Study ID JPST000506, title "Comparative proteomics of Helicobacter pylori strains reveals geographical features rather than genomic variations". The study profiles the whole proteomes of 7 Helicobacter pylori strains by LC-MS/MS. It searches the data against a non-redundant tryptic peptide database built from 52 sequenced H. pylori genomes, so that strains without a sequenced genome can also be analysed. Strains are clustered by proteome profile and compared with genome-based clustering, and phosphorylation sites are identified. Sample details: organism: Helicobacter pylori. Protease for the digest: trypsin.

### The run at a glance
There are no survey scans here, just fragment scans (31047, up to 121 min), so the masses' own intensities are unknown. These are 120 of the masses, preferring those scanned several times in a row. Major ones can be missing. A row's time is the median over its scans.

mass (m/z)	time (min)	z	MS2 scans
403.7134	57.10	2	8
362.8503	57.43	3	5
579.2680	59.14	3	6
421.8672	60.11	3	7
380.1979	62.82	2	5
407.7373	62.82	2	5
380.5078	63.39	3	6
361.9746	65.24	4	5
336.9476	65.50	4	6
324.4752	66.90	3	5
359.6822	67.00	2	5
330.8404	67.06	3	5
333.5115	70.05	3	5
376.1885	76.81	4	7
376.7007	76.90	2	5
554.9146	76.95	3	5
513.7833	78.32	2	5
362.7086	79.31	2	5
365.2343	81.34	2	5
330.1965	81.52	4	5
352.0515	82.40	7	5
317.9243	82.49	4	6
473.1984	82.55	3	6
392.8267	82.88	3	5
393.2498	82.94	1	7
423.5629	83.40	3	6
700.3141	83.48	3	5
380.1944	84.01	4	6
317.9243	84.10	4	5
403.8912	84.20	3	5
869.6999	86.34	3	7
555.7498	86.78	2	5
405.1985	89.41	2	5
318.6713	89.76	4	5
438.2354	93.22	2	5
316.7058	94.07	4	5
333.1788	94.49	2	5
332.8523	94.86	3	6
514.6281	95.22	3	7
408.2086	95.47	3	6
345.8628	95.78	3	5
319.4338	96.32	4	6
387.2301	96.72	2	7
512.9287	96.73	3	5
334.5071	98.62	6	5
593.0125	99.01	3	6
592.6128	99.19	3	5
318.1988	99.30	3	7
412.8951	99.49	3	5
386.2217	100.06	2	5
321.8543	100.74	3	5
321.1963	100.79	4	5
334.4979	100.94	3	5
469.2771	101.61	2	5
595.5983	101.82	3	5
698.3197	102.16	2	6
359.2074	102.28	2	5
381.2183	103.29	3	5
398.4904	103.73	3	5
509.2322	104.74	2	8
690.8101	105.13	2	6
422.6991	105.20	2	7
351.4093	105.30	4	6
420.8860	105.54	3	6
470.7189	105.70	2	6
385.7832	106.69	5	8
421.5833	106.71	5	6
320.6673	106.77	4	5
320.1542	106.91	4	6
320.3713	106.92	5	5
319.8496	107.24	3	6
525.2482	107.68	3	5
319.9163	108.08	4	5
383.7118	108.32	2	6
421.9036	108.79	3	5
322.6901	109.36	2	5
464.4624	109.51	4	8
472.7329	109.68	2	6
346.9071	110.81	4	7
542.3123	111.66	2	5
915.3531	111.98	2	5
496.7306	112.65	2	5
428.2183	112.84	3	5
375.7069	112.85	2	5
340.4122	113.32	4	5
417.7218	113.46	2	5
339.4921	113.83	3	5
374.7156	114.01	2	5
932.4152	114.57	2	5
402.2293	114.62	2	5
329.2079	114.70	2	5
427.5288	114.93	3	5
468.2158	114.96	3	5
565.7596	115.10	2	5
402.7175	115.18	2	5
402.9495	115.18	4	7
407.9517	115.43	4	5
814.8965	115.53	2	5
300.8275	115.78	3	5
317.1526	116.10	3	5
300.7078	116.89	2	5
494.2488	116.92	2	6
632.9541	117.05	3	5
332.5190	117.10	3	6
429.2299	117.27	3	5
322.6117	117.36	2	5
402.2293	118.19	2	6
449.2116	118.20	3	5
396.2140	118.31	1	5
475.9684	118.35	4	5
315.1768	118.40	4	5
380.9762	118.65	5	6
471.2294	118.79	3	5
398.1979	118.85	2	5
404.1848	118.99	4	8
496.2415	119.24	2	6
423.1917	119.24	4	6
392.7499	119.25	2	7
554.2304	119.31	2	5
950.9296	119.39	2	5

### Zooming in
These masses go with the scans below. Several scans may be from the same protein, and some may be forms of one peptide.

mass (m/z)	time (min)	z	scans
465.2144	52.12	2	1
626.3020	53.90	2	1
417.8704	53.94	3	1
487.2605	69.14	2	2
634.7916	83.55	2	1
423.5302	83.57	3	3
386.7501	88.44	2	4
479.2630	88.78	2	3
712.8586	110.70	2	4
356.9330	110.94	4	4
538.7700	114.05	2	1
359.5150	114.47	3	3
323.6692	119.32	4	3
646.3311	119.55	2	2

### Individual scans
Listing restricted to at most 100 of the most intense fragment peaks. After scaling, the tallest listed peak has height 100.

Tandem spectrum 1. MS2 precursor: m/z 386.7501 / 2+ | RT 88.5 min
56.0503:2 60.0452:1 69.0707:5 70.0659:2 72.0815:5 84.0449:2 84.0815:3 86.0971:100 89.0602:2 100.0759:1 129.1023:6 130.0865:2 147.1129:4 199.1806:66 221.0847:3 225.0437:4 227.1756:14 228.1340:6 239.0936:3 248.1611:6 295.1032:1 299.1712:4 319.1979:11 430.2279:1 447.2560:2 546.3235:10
Proposed peptides:
1. IIVQATK	0.99
From: a variant or close relative of Carbon-nitrogen hydrolase family protein (F7218_01030, A0A7K1NYI6)
Peak annotations: 72.0815: V immonium, 84.0449: Q-17 immonium, 84.0815: K-17 immonium, 86.0971: L/I immonium, 129.1023: y1-18, 130.0865: y1-17, 147.1129: y1, 199.1806: a2, 227.1756: b2, 228.1340: int. VQ, 248.1611: y2, 299.1712: int. VQA, 319.1979: y3, 430.2279: y4-17, 447.2560: y4, 546.3235: y5

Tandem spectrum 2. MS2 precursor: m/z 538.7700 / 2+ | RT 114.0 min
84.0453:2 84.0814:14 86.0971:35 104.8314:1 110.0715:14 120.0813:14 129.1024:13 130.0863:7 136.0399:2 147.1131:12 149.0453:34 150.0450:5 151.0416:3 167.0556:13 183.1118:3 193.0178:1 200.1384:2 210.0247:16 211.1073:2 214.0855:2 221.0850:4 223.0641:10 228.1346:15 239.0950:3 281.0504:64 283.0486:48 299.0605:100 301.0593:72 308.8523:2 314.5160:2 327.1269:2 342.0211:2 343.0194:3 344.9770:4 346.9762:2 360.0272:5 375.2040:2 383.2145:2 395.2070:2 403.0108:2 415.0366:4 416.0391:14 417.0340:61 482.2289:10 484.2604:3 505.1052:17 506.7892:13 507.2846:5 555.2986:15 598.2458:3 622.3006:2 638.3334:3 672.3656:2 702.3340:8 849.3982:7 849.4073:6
Proposed peptides:
1. INFM[Oxidation]ATHAR	0.99
From: 3,4-dihydroxy-2-butanone 4-phosphate synthase (ribB, O25484)
Peak annotations: 86.0971: L/I immonium, 110.0715: H immonium, 120.0813: F immonium, 200.1384: a2, 211.1073: b2-17, 228.1346: b2, 375.2040: b3, 383.2145: y3, 482.2289: y8^2, 484.2604: y4, 555.2986: y5, 638.3334: y6-64, 702.3340: y6, 849.4073: y7

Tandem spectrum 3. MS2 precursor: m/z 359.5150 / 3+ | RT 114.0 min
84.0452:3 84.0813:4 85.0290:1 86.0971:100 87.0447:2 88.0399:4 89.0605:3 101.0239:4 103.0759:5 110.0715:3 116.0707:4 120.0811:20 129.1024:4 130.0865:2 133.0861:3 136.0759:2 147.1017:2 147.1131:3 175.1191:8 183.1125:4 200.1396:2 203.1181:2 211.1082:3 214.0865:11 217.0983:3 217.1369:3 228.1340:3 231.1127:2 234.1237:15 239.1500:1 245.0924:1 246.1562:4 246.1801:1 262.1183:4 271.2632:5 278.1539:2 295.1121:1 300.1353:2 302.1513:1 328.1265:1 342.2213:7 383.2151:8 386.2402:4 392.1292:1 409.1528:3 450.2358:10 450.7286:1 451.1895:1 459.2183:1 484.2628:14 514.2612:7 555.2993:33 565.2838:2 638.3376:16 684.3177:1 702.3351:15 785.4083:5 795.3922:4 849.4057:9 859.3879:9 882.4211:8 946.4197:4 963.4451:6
Same neutral mass as scan 2, at another charge and at about the same time. Shared peaks include scan 2's b2, y3, y4, y5, y6 and y7.
Proposed peptides:
1. INFM[Oxidation]ATHAR	0.99
From: 3,4-dihydroxy-2-butanone 4-phosphate synthase (ribB, O25484)
Peak annotations: 86.0971: L/I immonium, 110.0715: H immonium, 120.0811: F immonium, 175.1191: y1, 200.1396: a2, 211.1082: b2-17, 228.1340: b2, 234.1237: y4-17^2, 246.1562: y2, 262.1183: int. NF, 278.1539: y5^2, 295.1121: int. FM[Oxidation], 383.2151: y3, 409.1528: int. NFM[Oxidation], 484.2628: y4, 555.2993: y5, 638.3376: y6-64, 702.3351: y6, 785.4083: y7-64, 849.4057: y7, 946.4197: y8-17, 963.4451: y8

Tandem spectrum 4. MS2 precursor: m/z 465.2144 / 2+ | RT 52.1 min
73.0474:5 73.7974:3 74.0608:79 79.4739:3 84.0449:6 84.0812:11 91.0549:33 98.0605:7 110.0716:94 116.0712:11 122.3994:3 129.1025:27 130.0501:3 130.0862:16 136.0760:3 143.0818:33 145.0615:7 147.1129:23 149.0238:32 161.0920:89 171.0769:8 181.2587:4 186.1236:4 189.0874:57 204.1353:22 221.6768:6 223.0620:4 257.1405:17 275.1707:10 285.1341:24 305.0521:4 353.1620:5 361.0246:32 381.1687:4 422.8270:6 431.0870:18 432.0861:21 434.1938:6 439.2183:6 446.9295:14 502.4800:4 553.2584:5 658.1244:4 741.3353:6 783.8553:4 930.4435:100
Proposed peptides:
1. TSSTNYEK	0.95
From: Peptide methionine sulfoxide reductase MsrA/MsrB (msrAB, O25011)
Peak annotations: 74.0608: a1, 84.0449: E-18 immonium, 84.0812: K-17 immonium, 129.1025: y1-18, 130.0862: y1-17, 136.0760: Y immonium, 147.1129: y1, 161.0920: a2, 171.0769: b2-18, 189.0874: b2, 439.2183: y3, 553.2584: y4, 741.3353: y6

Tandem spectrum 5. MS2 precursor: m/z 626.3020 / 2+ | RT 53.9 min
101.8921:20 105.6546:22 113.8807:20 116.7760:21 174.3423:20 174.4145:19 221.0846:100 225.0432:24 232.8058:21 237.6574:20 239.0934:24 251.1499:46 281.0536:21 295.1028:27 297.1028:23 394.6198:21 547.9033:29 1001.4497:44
Proposed peptides:
1. LHESDHAESVK	0.60
2. anything else	0.40
From: Peptide methionine sulfoxide reductase MsrA/MsrB (msrAB, O25011), if the peptide is right
Peak annotations: 251.1499: b2, 1001.4497: y9

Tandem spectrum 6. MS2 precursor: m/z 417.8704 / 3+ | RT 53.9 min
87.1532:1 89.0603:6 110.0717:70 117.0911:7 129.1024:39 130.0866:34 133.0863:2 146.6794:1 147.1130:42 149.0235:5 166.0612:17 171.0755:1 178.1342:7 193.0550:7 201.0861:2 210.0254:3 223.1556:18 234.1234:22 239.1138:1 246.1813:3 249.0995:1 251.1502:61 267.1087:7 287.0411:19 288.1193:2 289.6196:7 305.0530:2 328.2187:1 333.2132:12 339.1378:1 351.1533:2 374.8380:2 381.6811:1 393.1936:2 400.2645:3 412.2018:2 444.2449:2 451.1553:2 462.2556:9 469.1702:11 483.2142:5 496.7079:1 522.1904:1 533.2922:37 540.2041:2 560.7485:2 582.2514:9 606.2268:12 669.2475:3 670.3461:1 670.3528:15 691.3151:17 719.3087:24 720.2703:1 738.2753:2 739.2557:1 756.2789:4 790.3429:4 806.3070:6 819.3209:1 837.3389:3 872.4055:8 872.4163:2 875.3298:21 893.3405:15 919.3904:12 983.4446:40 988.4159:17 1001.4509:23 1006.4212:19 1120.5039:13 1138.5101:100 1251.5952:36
Proposed peptides:
1. LHESDHAESVK	0.99
From: Peptide methionine sulfoxide reductase MsrA/MsrB (msrAB, O25011)
Peak annotations: 110.0717: H immonium, 129.1024: y1-18, 130.0866: y1-17, 147.1130: y1, 201.0861: int. AE, 223.1556: a2, 239.1138: int. HE-28, 246.1813: y2, 249.0995: int. HE-18, 251.1502: b2, 267.1087: int. HE, 288.1193: int. AES, 333.2132: y3, 351.1533: b6-18^2, 393.1936: y7^2, 444.2449: y4-18, 462.2556: y4, 469.1702: int. HESD, 533.2922: y5, 560.7485: y10-18^2, 582.2514: b5, 670.3528: y6, 691.3151: a6, 719.3087: b6, 790.3429: b7, 872.4055: y8, 919.3904: b8, 983.4446: y9-18, 988.4159: b9-18, 1001.4509: y9, 1006.4212: b9, 1120.5039: y10-18, 1138.5101: y10, 1251.5952: prec

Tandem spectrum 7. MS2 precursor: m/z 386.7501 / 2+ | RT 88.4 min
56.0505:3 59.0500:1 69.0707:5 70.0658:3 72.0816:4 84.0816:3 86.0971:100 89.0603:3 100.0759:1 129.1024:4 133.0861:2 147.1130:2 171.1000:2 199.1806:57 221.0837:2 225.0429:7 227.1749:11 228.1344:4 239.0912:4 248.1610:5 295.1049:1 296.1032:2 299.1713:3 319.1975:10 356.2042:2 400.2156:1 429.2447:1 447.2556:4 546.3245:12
Same precursor as scan 1 and at about the same time. Recurring here: scan 1's b2, y1, y2, y3, y4 and y5.
Proposed peptides:
1. IIVQATK	0.99
From: a variant or close relative of Carbon-nitrogen hydrolase family protein (F7218_01030, A0A7K1NYI6)
Peak annotations: 72.0816: V immonium, 84.0816: K-17 immonium, 86.0971: L/I immonium, 129.1024: y1-18, 147.1130: y1, 199.1806: a2, 227.1749: b2, 228.1344: int. VQ, 248.1610: y2, 299.1713: int. VQA, 319.1975: y3, 400.2156: int. VQAT, 429.2447: y4-18, 447.2556: y4, 546.3245: y5

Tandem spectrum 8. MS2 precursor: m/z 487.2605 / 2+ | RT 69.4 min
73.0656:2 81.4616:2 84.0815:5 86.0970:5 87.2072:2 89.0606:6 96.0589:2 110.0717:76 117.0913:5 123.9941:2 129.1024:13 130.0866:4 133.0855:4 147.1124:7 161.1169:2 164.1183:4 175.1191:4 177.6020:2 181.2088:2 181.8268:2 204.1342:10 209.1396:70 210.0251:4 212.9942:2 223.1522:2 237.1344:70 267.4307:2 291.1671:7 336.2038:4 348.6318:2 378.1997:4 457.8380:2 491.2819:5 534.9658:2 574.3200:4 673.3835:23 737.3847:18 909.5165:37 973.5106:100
Proposed peptides:
1. HVVM[Oxidation]ISSGK	0.99
From: Iron-sulfur cluster carrier protein (mrp, O24999)
Peak annotations: 84.0815: K-17 immonium, 86.0970: L/I immonium, 110.0717: H immonium, 129.1024: y1-18, 130.0866: y1-17, 147.1124: y1, 204.1342: y2, 209.1396: a2, 237.1344: b2, 291.1671: y3, 336.2038: b3, 378.1997: y4, 491.2819: y5, 574.3200: y6-64, 673.3835: y7-64, 737.3847: y7, 973.5106: prec

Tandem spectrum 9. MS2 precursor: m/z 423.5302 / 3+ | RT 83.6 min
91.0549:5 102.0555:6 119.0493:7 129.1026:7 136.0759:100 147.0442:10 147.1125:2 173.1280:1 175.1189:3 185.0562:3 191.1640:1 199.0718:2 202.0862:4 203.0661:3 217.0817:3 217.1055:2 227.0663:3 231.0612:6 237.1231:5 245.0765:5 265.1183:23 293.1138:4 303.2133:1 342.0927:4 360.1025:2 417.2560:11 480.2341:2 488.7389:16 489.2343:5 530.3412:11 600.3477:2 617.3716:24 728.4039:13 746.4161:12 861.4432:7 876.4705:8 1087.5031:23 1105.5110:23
Proposed peptides:
1. YEDDESLNRK	0.99
From: Peptide methionine sulfoxide reductase MsrA/MsrB (msrAB, O25011)
Peak annotations: 102.0555: E immonium, 129.1026: y1-18, 136.0759: Y immonium, 147.1125: y1, 199.0718: int. ES-18, 203.0661: int. DD-28, 217.0817: int. ES, 227.0663: int. ED-18, 231.0612: int. DD, 245.0765: int. ED, 265.1183: a2, 293.1138: b2, 303.2133: y2, 342.0927: int. EDD-18, 360.1025: int. EDD, 417.2560: y3, 488.7389: y8^2, 530.3412: y4, 600.3477: y5-17, 617.3716: y5, 728.4039: y6-18, 746.4161: y6, 861.4432: y7, 1087.5031: y9-18, 1105.5110: y9

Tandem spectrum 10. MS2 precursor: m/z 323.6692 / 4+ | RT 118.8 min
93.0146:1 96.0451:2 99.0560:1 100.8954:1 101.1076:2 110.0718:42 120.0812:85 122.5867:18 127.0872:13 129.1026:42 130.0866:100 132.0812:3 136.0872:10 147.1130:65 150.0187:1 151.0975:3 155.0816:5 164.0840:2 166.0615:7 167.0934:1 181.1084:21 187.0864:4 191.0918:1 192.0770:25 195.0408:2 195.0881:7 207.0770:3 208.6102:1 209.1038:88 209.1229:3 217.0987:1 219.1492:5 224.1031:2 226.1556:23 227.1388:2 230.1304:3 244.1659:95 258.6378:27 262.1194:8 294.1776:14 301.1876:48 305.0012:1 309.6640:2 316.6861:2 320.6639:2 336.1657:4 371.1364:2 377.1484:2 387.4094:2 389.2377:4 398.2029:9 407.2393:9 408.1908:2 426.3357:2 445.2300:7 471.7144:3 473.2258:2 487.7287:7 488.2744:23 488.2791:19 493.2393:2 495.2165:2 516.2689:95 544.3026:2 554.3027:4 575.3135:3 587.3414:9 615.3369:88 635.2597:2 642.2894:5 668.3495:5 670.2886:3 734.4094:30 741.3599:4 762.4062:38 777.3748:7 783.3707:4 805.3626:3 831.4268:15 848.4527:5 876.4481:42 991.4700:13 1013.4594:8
Proposed peptides:
1. AHLGHVFNDGPK	0.99
From: Peptide methionine sulfoxide reductase MsrA/MsrB (msrAB, O25011)
Peak annotations: 101.1076: K immonium, 110.0718: H immonium, 120.0812: F immonium, 122.5867: y2^2, 127.0872: int. GP-28, 129.1026: y1-18, 130.0866: y1-17, 147.1130: y1, 151.0975: y3^2, 155.0816: int. GP, 167.0934: int. GH-28, 181.1084: a2, 191.0918: b2-18, 195.0881: int. GH, 208.6102: y4^2, 209.1038: b2, 226.1556: y2-18, 227.1388: y2-17, 244.1659: y2, 258.6378: b5^2, 262.1194: int. FN, 301.1876: y3, 377.1484: int. FND, 398.2029: y4-18, 407.2393: int. LGHV, 445.2300: int. HLGH, 487.7287: b9-17^2, 488.2744: a5, 516.2689: b5, 587.3414: a6, 615.3369: b6, 734.4094: a7, 762.4062: b7, 848.4527: a8, 876.4481: b8, 991.4700: b9

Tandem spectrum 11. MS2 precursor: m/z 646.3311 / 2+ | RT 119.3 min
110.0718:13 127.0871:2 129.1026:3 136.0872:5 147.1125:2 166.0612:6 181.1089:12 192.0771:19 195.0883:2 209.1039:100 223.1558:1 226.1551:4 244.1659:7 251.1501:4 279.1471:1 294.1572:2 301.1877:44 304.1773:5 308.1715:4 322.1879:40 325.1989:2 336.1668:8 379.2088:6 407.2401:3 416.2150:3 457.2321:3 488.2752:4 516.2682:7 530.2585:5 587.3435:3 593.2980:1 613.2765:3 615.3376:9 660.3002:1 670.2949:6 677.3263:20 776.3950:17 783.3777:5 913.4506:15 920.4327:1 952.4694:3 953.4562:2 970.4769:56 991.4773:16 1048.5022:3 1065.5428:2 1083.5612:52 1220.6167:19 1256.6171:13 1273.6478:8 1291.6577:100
The same neutral mass as scan 10, in a different charge state and at about the same time. Shared peaks include scan 10's b2, b5, b6, b9, y1, y2 and y3.
Proposed peptides:
1. AHLGHVFNDGPK	0.99
From: Peptide methionine sulfoxide reductase MsrA/MsrB (msrAB, O25011)
Peak annotations: 110.0718: H immonium, 129.1026: y1-18, 147.1125: y1, 181.1089: a2, 195.0883: int. GH, 209.1039: b2, 223.1558: int. HL-28, 226.1551: y2-18, 244.1659: y2, 251.1501: int. HL, 294.1572: int. GHV, 301.1877: y3, 304.1773: b3-18, 308.1715: b6^2, 322.1879: b3, 379.2088: b4, 407.2401: int. LGHV, 416.2150: y4, 457.2321: y8^2, 488.2752: a5, 516.2682: b5, 530.2585: y5, 587.3435: a6, 615.3376: b6, 660.3002: y6-17, 677.3263: y6, 776.3950: y7, 913.4506: y8, 952.4694: y9-18, 953.4562: y9-17, 970.4769: y9, 991.4773: b9, 1048.5022: b10, 1065.5428: y10-18, 1083.5612: y10, 1220.6167: y11, 1291.6577: prec

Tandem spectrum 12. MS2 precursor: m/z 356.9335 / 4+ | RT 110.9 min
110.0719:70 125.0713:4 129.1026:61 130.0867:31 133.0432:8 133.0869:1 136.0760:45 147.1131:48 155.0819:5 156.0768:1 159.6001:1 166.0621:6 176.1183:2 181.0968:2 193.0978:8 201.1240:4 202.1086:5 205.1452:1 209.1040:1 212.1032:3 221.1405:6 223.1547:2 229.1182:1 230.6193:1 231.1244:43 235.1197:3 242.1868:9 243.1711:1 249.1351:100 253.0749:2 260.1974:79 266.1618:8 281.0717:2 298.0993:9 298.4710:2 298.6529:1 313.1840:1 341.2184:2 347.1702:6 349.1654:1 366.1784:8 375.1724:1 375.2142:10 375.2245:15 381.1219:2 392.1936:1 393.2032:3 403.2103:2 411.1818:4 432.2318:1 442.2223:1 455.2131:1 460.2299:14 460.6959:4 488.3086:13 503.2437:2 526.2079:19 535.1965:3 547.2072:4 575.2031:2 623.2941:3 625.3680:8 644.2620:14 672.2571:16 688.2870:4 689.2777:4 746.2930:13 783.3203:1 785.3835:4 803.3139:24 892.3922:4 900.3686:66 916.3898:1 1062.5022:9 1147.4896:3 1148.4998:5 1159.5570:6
Proposed peptides:
1. KHPGGYC[Carbamidomethyl]HIDLK	0.99
From: a variant or close relative of Peptide methionine sulfoxide reductase MsrA/MsrB (msrAB, O25011)
Peak annotations: 110.0719: H immonium, 125.0713: b2-17^2, 129.1026: y1-18, 130.0867: y1-17, 133.0432: C(cam) immonium, 136.0760: Y immonium, 147.1131: y1, 155.0819: int. PG, 201.1240: int. ID-28, 202.1086: b4-17^2, 212.1032: int. PGG, 229.1182: int. ID, 230.6193: b5-17^2, 235.1197: int. HP, 242.1868: y2-18, 243.1711: y2-17, 249.1351: b2-17, 260.1974: y2, 266.1618: b2, 298.0993: int. C[Carbamidomethyl]H, 313.1840: y5^2, 349.1654: int. HPGG, 366.1784: int. HID, 375.2245: y3, 381.1219: int. GYC[Carbamidomethyl], 393.2032: y6^2, 403.2103: b4-17, 411.1818: int. C[Carbamidomethyl]HI, 460.2299: b5-17, 460.6959: b8-17^2, 488.3086: y4, 503.2437: y8^2, 526.2079: int. C[Carbamidomethyl]HID, 535.1965: int. PGGYC[Carbamidomethyl], 623.2941: b6-17, 625.3680: y5, 672.2571: int. PGGYC[Carbamidomethyl]H, 783.3203: b7-17, 1062.5022: y9, 1148.4998: b10-17, 1159.5570: y10

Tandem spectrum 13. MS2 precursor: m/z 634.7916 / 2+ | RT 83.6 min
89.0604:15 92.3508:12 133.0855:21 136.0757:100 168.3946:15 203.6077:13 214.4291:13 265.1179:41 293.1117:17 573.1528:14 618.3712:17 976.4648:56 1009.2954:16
Proposed peptides:
1. YEDDESLNRK	0.60
2. anything else	0.40
From: Peptide methionine sulfoxide reductase MsrA/MsrB (msrAB, O25011), if the peptide is right
Peak annotations: 136.0757: Y immonium, 265.1179: a2, 293.1117: b2, 976.4648: y8

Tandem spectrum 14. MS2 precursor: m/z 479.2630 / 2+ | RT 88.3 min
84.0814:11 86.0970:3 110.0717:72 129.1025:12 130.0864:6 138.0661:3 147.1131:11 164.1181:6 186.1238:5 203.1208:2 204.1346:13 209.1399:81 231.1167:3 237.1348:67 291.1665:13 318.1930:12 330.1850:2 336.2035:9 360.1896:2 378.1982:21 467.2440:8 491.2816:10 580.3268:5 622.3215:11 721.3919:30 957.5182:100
Against scan 8, this peptide measures about 16.00 Da lighter. Recurring here: scan 8's b2, b3, y1, y2, y3, y4 and y5. Shifted by that mass: scan 8's y7 to 721.3919.
Proposed peptides:
1. HVVMISSGK	0.99
From: Iron-sulfur cluster carrier protein (mrp, O24999)
Peak annotations: 84.0814: K-17 immonium, 86.0970: L/I immonium, 110.0717: H immonium, 129.1025: y1-18, 130.0864: y1-17, 147.1131: y1, 186.1238: y2-18, 203.1208: int. VM-28, 204.1346: y2, 209.1399: a2, 231.1167: int. VM, 237.1348: b2, 291.1665: y3, 318.1930: b3-18, 330.1850: int. VVM, 336.2035: b3, 360.1896: y4-18, 378.1982: y4, 467.2440: b4, 491.2816: y5, 580.3268: b5, 622.3215: y6, 721.3919: y7, 957.5182: prec

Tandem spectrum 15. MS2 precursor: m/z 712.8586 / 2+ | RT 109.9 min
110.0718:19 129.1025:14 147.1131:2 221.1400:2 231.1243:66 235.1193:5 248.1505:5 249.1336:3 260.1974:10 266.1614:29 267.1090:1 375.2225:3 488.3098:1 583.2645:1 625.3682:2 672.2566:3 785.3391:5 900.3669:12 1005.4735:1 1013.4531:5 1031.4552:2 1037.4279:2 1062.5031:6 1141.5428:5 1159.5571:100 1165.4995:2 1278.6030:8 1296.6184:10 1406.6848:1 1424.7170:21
Same neutral mass as scan 12, at another charge. Shared peaks include that scan's b2, y1, y2, y3, y4, y5, y9 and y10.
Proposed peptides:
1. KHPGGYC[Carbamidomethyl]HIDLK	0.99
From: a variant or close relative of Peptide methionine sulfoxide reductase MsrA/MsrB (msrAB, O25011)
Peak annotations: 110.0718: H immonium, 129.1025: y1-18, 147.1131: y1, 235.1193: int. HP, 248.1505: b2-18, 249.1336: b2-17, 260.1974: y2, 266.1614: b2, 375.2225: y3, 488.3098: y4, 583.2645: b10^2, 625.3682: y5, 672.2566: int. PGGYC[Carbamidomethyl]H, 1005.4735: y8, 1062.5031: y9, 1141.5428: y10-18, 1159.5571: y10, 1278.6030: b11, 1296.6184: y11, 1424.7170: prec

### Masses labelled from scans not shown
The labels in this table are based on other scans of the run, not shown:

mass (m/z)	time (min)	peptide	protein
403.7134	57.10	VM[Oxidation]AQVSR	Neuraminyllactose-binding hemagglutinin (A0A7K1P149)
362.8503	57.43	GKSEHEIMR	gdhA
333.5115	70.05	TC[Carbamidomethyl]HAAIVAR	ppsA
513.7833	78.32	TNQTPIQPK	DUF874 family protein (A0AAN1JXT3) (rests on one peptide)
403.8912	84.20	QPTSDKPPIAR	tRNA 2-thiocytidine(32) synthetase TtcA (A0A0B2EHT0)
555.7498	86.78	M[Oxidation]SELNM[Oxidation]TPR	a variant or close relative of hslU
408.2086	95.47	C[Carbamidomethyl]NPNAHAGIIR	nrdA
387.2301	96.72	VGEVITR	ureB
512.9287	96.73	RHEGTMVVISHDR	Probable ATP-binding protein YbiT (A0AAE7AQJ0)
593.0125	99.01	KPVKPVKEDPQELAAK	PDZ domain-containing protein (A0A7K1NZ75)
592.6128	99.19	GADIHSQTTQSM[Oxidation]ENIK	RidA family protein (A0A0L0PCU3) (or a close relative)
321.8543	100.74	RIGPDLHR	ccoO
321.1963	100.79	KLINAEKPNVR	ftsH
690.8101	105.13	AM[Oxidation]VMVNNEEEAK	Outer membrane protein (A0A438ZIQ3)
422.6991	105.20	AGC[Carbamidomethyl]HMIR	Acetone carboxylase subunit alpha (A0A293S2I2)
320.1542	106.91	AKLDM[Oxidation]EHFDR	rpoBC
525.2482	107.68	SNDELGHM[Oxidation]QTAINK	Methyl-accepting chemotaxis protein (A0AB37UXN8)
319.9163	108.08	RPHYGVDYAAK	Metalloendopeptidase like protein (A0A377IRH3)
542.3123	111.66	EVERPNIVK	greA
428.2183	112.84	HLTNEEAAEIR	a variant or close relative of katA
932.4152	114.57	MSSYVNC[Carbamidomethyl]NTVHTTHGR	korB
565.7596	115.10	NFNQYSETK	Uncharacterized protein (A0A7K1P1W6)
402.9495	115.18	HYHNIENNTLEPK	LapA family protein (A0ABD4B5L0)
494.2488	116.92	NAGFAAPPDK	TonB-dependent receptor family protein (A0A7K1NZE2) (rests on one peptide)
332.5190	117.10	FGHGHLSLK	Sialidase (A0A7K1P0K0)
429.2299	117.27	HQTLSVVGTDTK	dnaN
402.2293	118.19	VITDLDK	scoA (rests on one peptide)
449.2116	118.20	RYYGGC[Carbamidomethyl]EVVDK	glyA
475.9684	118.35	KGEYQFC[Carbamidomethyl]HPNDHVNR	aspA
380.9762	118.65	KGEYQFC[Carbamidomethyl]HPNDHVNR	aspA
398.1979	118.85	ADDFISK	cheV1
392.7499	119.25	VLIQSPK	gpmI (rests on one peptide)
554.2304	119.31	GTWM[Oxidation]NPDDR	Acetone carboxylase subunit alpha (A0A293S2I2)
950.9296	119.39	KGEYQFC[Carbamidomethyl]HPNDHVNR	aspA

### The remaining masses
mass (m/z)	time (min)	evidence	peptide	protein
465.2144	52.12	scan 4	TSSTNYEK	msrAB
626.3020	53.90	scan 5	LHESDHAESVK (uncertain)	msrAB, if the peptide is right
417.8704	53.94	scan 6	LHESDHAESVK	msrAB
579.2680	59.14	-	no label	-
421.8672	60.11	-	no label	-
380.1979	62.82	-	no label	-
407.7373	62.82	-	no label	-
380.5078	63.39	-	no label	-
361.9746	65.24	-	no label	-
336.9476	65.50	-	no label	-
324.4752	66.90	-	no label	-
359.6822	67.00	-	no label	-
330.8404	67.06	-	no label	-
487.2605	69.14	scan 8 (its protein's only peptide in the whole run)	HVVM[Oxidation]ISSGK	mrp (rests on one peptide)
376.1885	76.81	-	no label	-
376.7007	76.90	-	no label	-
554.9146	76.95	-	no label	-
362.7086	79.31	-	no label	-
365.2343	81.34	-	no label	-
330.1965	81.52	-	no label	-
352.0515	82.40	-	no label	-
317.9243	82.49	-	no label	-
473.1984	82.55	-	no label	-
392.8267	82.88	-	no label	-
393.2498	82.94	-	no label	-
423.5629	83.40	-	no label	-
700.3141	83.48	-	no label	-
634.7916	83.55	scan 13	YEDDESLNRK (uncertain)	msrAB, if the peptide is right
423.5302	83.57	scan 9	YEDDESLNRK	msrAB
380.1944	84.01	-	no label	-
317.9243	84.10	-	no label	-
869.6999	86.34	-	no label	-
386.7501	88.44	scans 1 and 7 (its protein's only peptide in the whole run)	IIVQATK	a variant or close relative of Carbon-nitrogen hydrolase family protein (A0A7K1NYI6) (rests on one peptide)
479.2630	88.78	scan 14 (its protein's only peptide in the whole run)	HVVMISSGK	mrp (rests on one peptide)
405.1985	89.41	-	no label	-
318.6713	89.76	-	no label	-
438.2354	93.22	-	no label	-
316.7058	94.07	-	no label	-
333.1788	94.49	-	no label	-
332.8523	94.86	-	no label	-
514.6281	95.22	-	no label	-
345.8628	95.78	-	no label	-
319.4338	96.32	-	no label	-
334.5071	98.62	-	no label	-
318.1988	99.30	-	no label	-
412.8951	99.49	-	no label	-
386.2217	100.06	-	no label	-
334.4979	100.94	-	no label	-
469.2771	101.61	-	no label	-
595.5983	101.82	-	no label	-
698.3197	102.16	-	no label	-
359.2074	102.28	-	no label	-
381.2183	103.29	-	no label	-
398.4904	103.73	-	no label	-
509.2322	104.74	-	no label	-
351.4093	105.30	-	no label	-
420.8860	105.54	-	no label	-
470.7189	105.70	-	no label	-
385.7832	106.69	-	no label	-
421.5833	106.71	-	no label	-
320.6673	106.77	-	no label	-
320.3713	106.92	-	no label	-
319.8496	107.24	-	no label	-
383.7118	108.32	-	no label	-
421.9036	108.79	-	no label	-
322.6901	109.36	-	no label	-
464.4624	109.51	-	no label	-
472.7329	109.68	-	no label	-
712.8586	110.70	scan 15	KHPGGYC[Carbamidomethyl]HIDLK	a variant or close relative of msrAB
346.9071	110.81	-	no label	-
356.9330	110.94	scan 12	KHPGGYC[Carbamidomethyl]HIDLK	a variant or close relative of msrAB
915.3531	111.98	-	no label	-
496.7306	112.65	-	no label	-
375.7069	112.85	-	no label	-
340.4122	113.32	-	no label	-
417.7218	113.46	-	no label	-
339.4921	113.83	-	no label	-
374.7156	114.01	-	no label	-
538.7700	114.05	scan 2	INFM[Oxidation]ATHAR	ribB
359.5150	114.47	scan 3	INFM[Oxidation]ATHAR	ribB
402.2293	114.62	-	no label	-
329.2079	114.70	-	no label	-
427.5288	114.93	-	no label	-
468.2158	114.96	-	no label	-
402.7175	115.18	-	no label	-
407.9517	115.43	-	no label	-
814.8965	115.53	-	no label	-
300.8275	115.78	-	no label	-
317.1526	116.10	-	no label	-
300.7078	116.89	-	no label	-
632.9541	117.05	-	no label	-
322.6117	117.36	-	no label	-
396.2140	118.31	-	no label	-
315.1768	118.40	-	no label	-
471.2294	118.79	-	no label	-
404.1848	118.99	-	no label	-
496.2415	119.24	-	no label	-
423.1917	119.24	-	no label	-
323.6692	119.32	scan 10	AHLGHVFNDGPK	msrAB
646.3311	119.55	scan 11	AHLGHVFNDGPK	msrAB

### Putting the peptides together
- Scans 4, 6, 9, 10, 11, 12 and 15: 5 peptides of Peptide methionine sulfoxide reductase MsrA/MsrB (msrAB, O25011) or of its close relatives. Scans 5 and 13 may belong here too.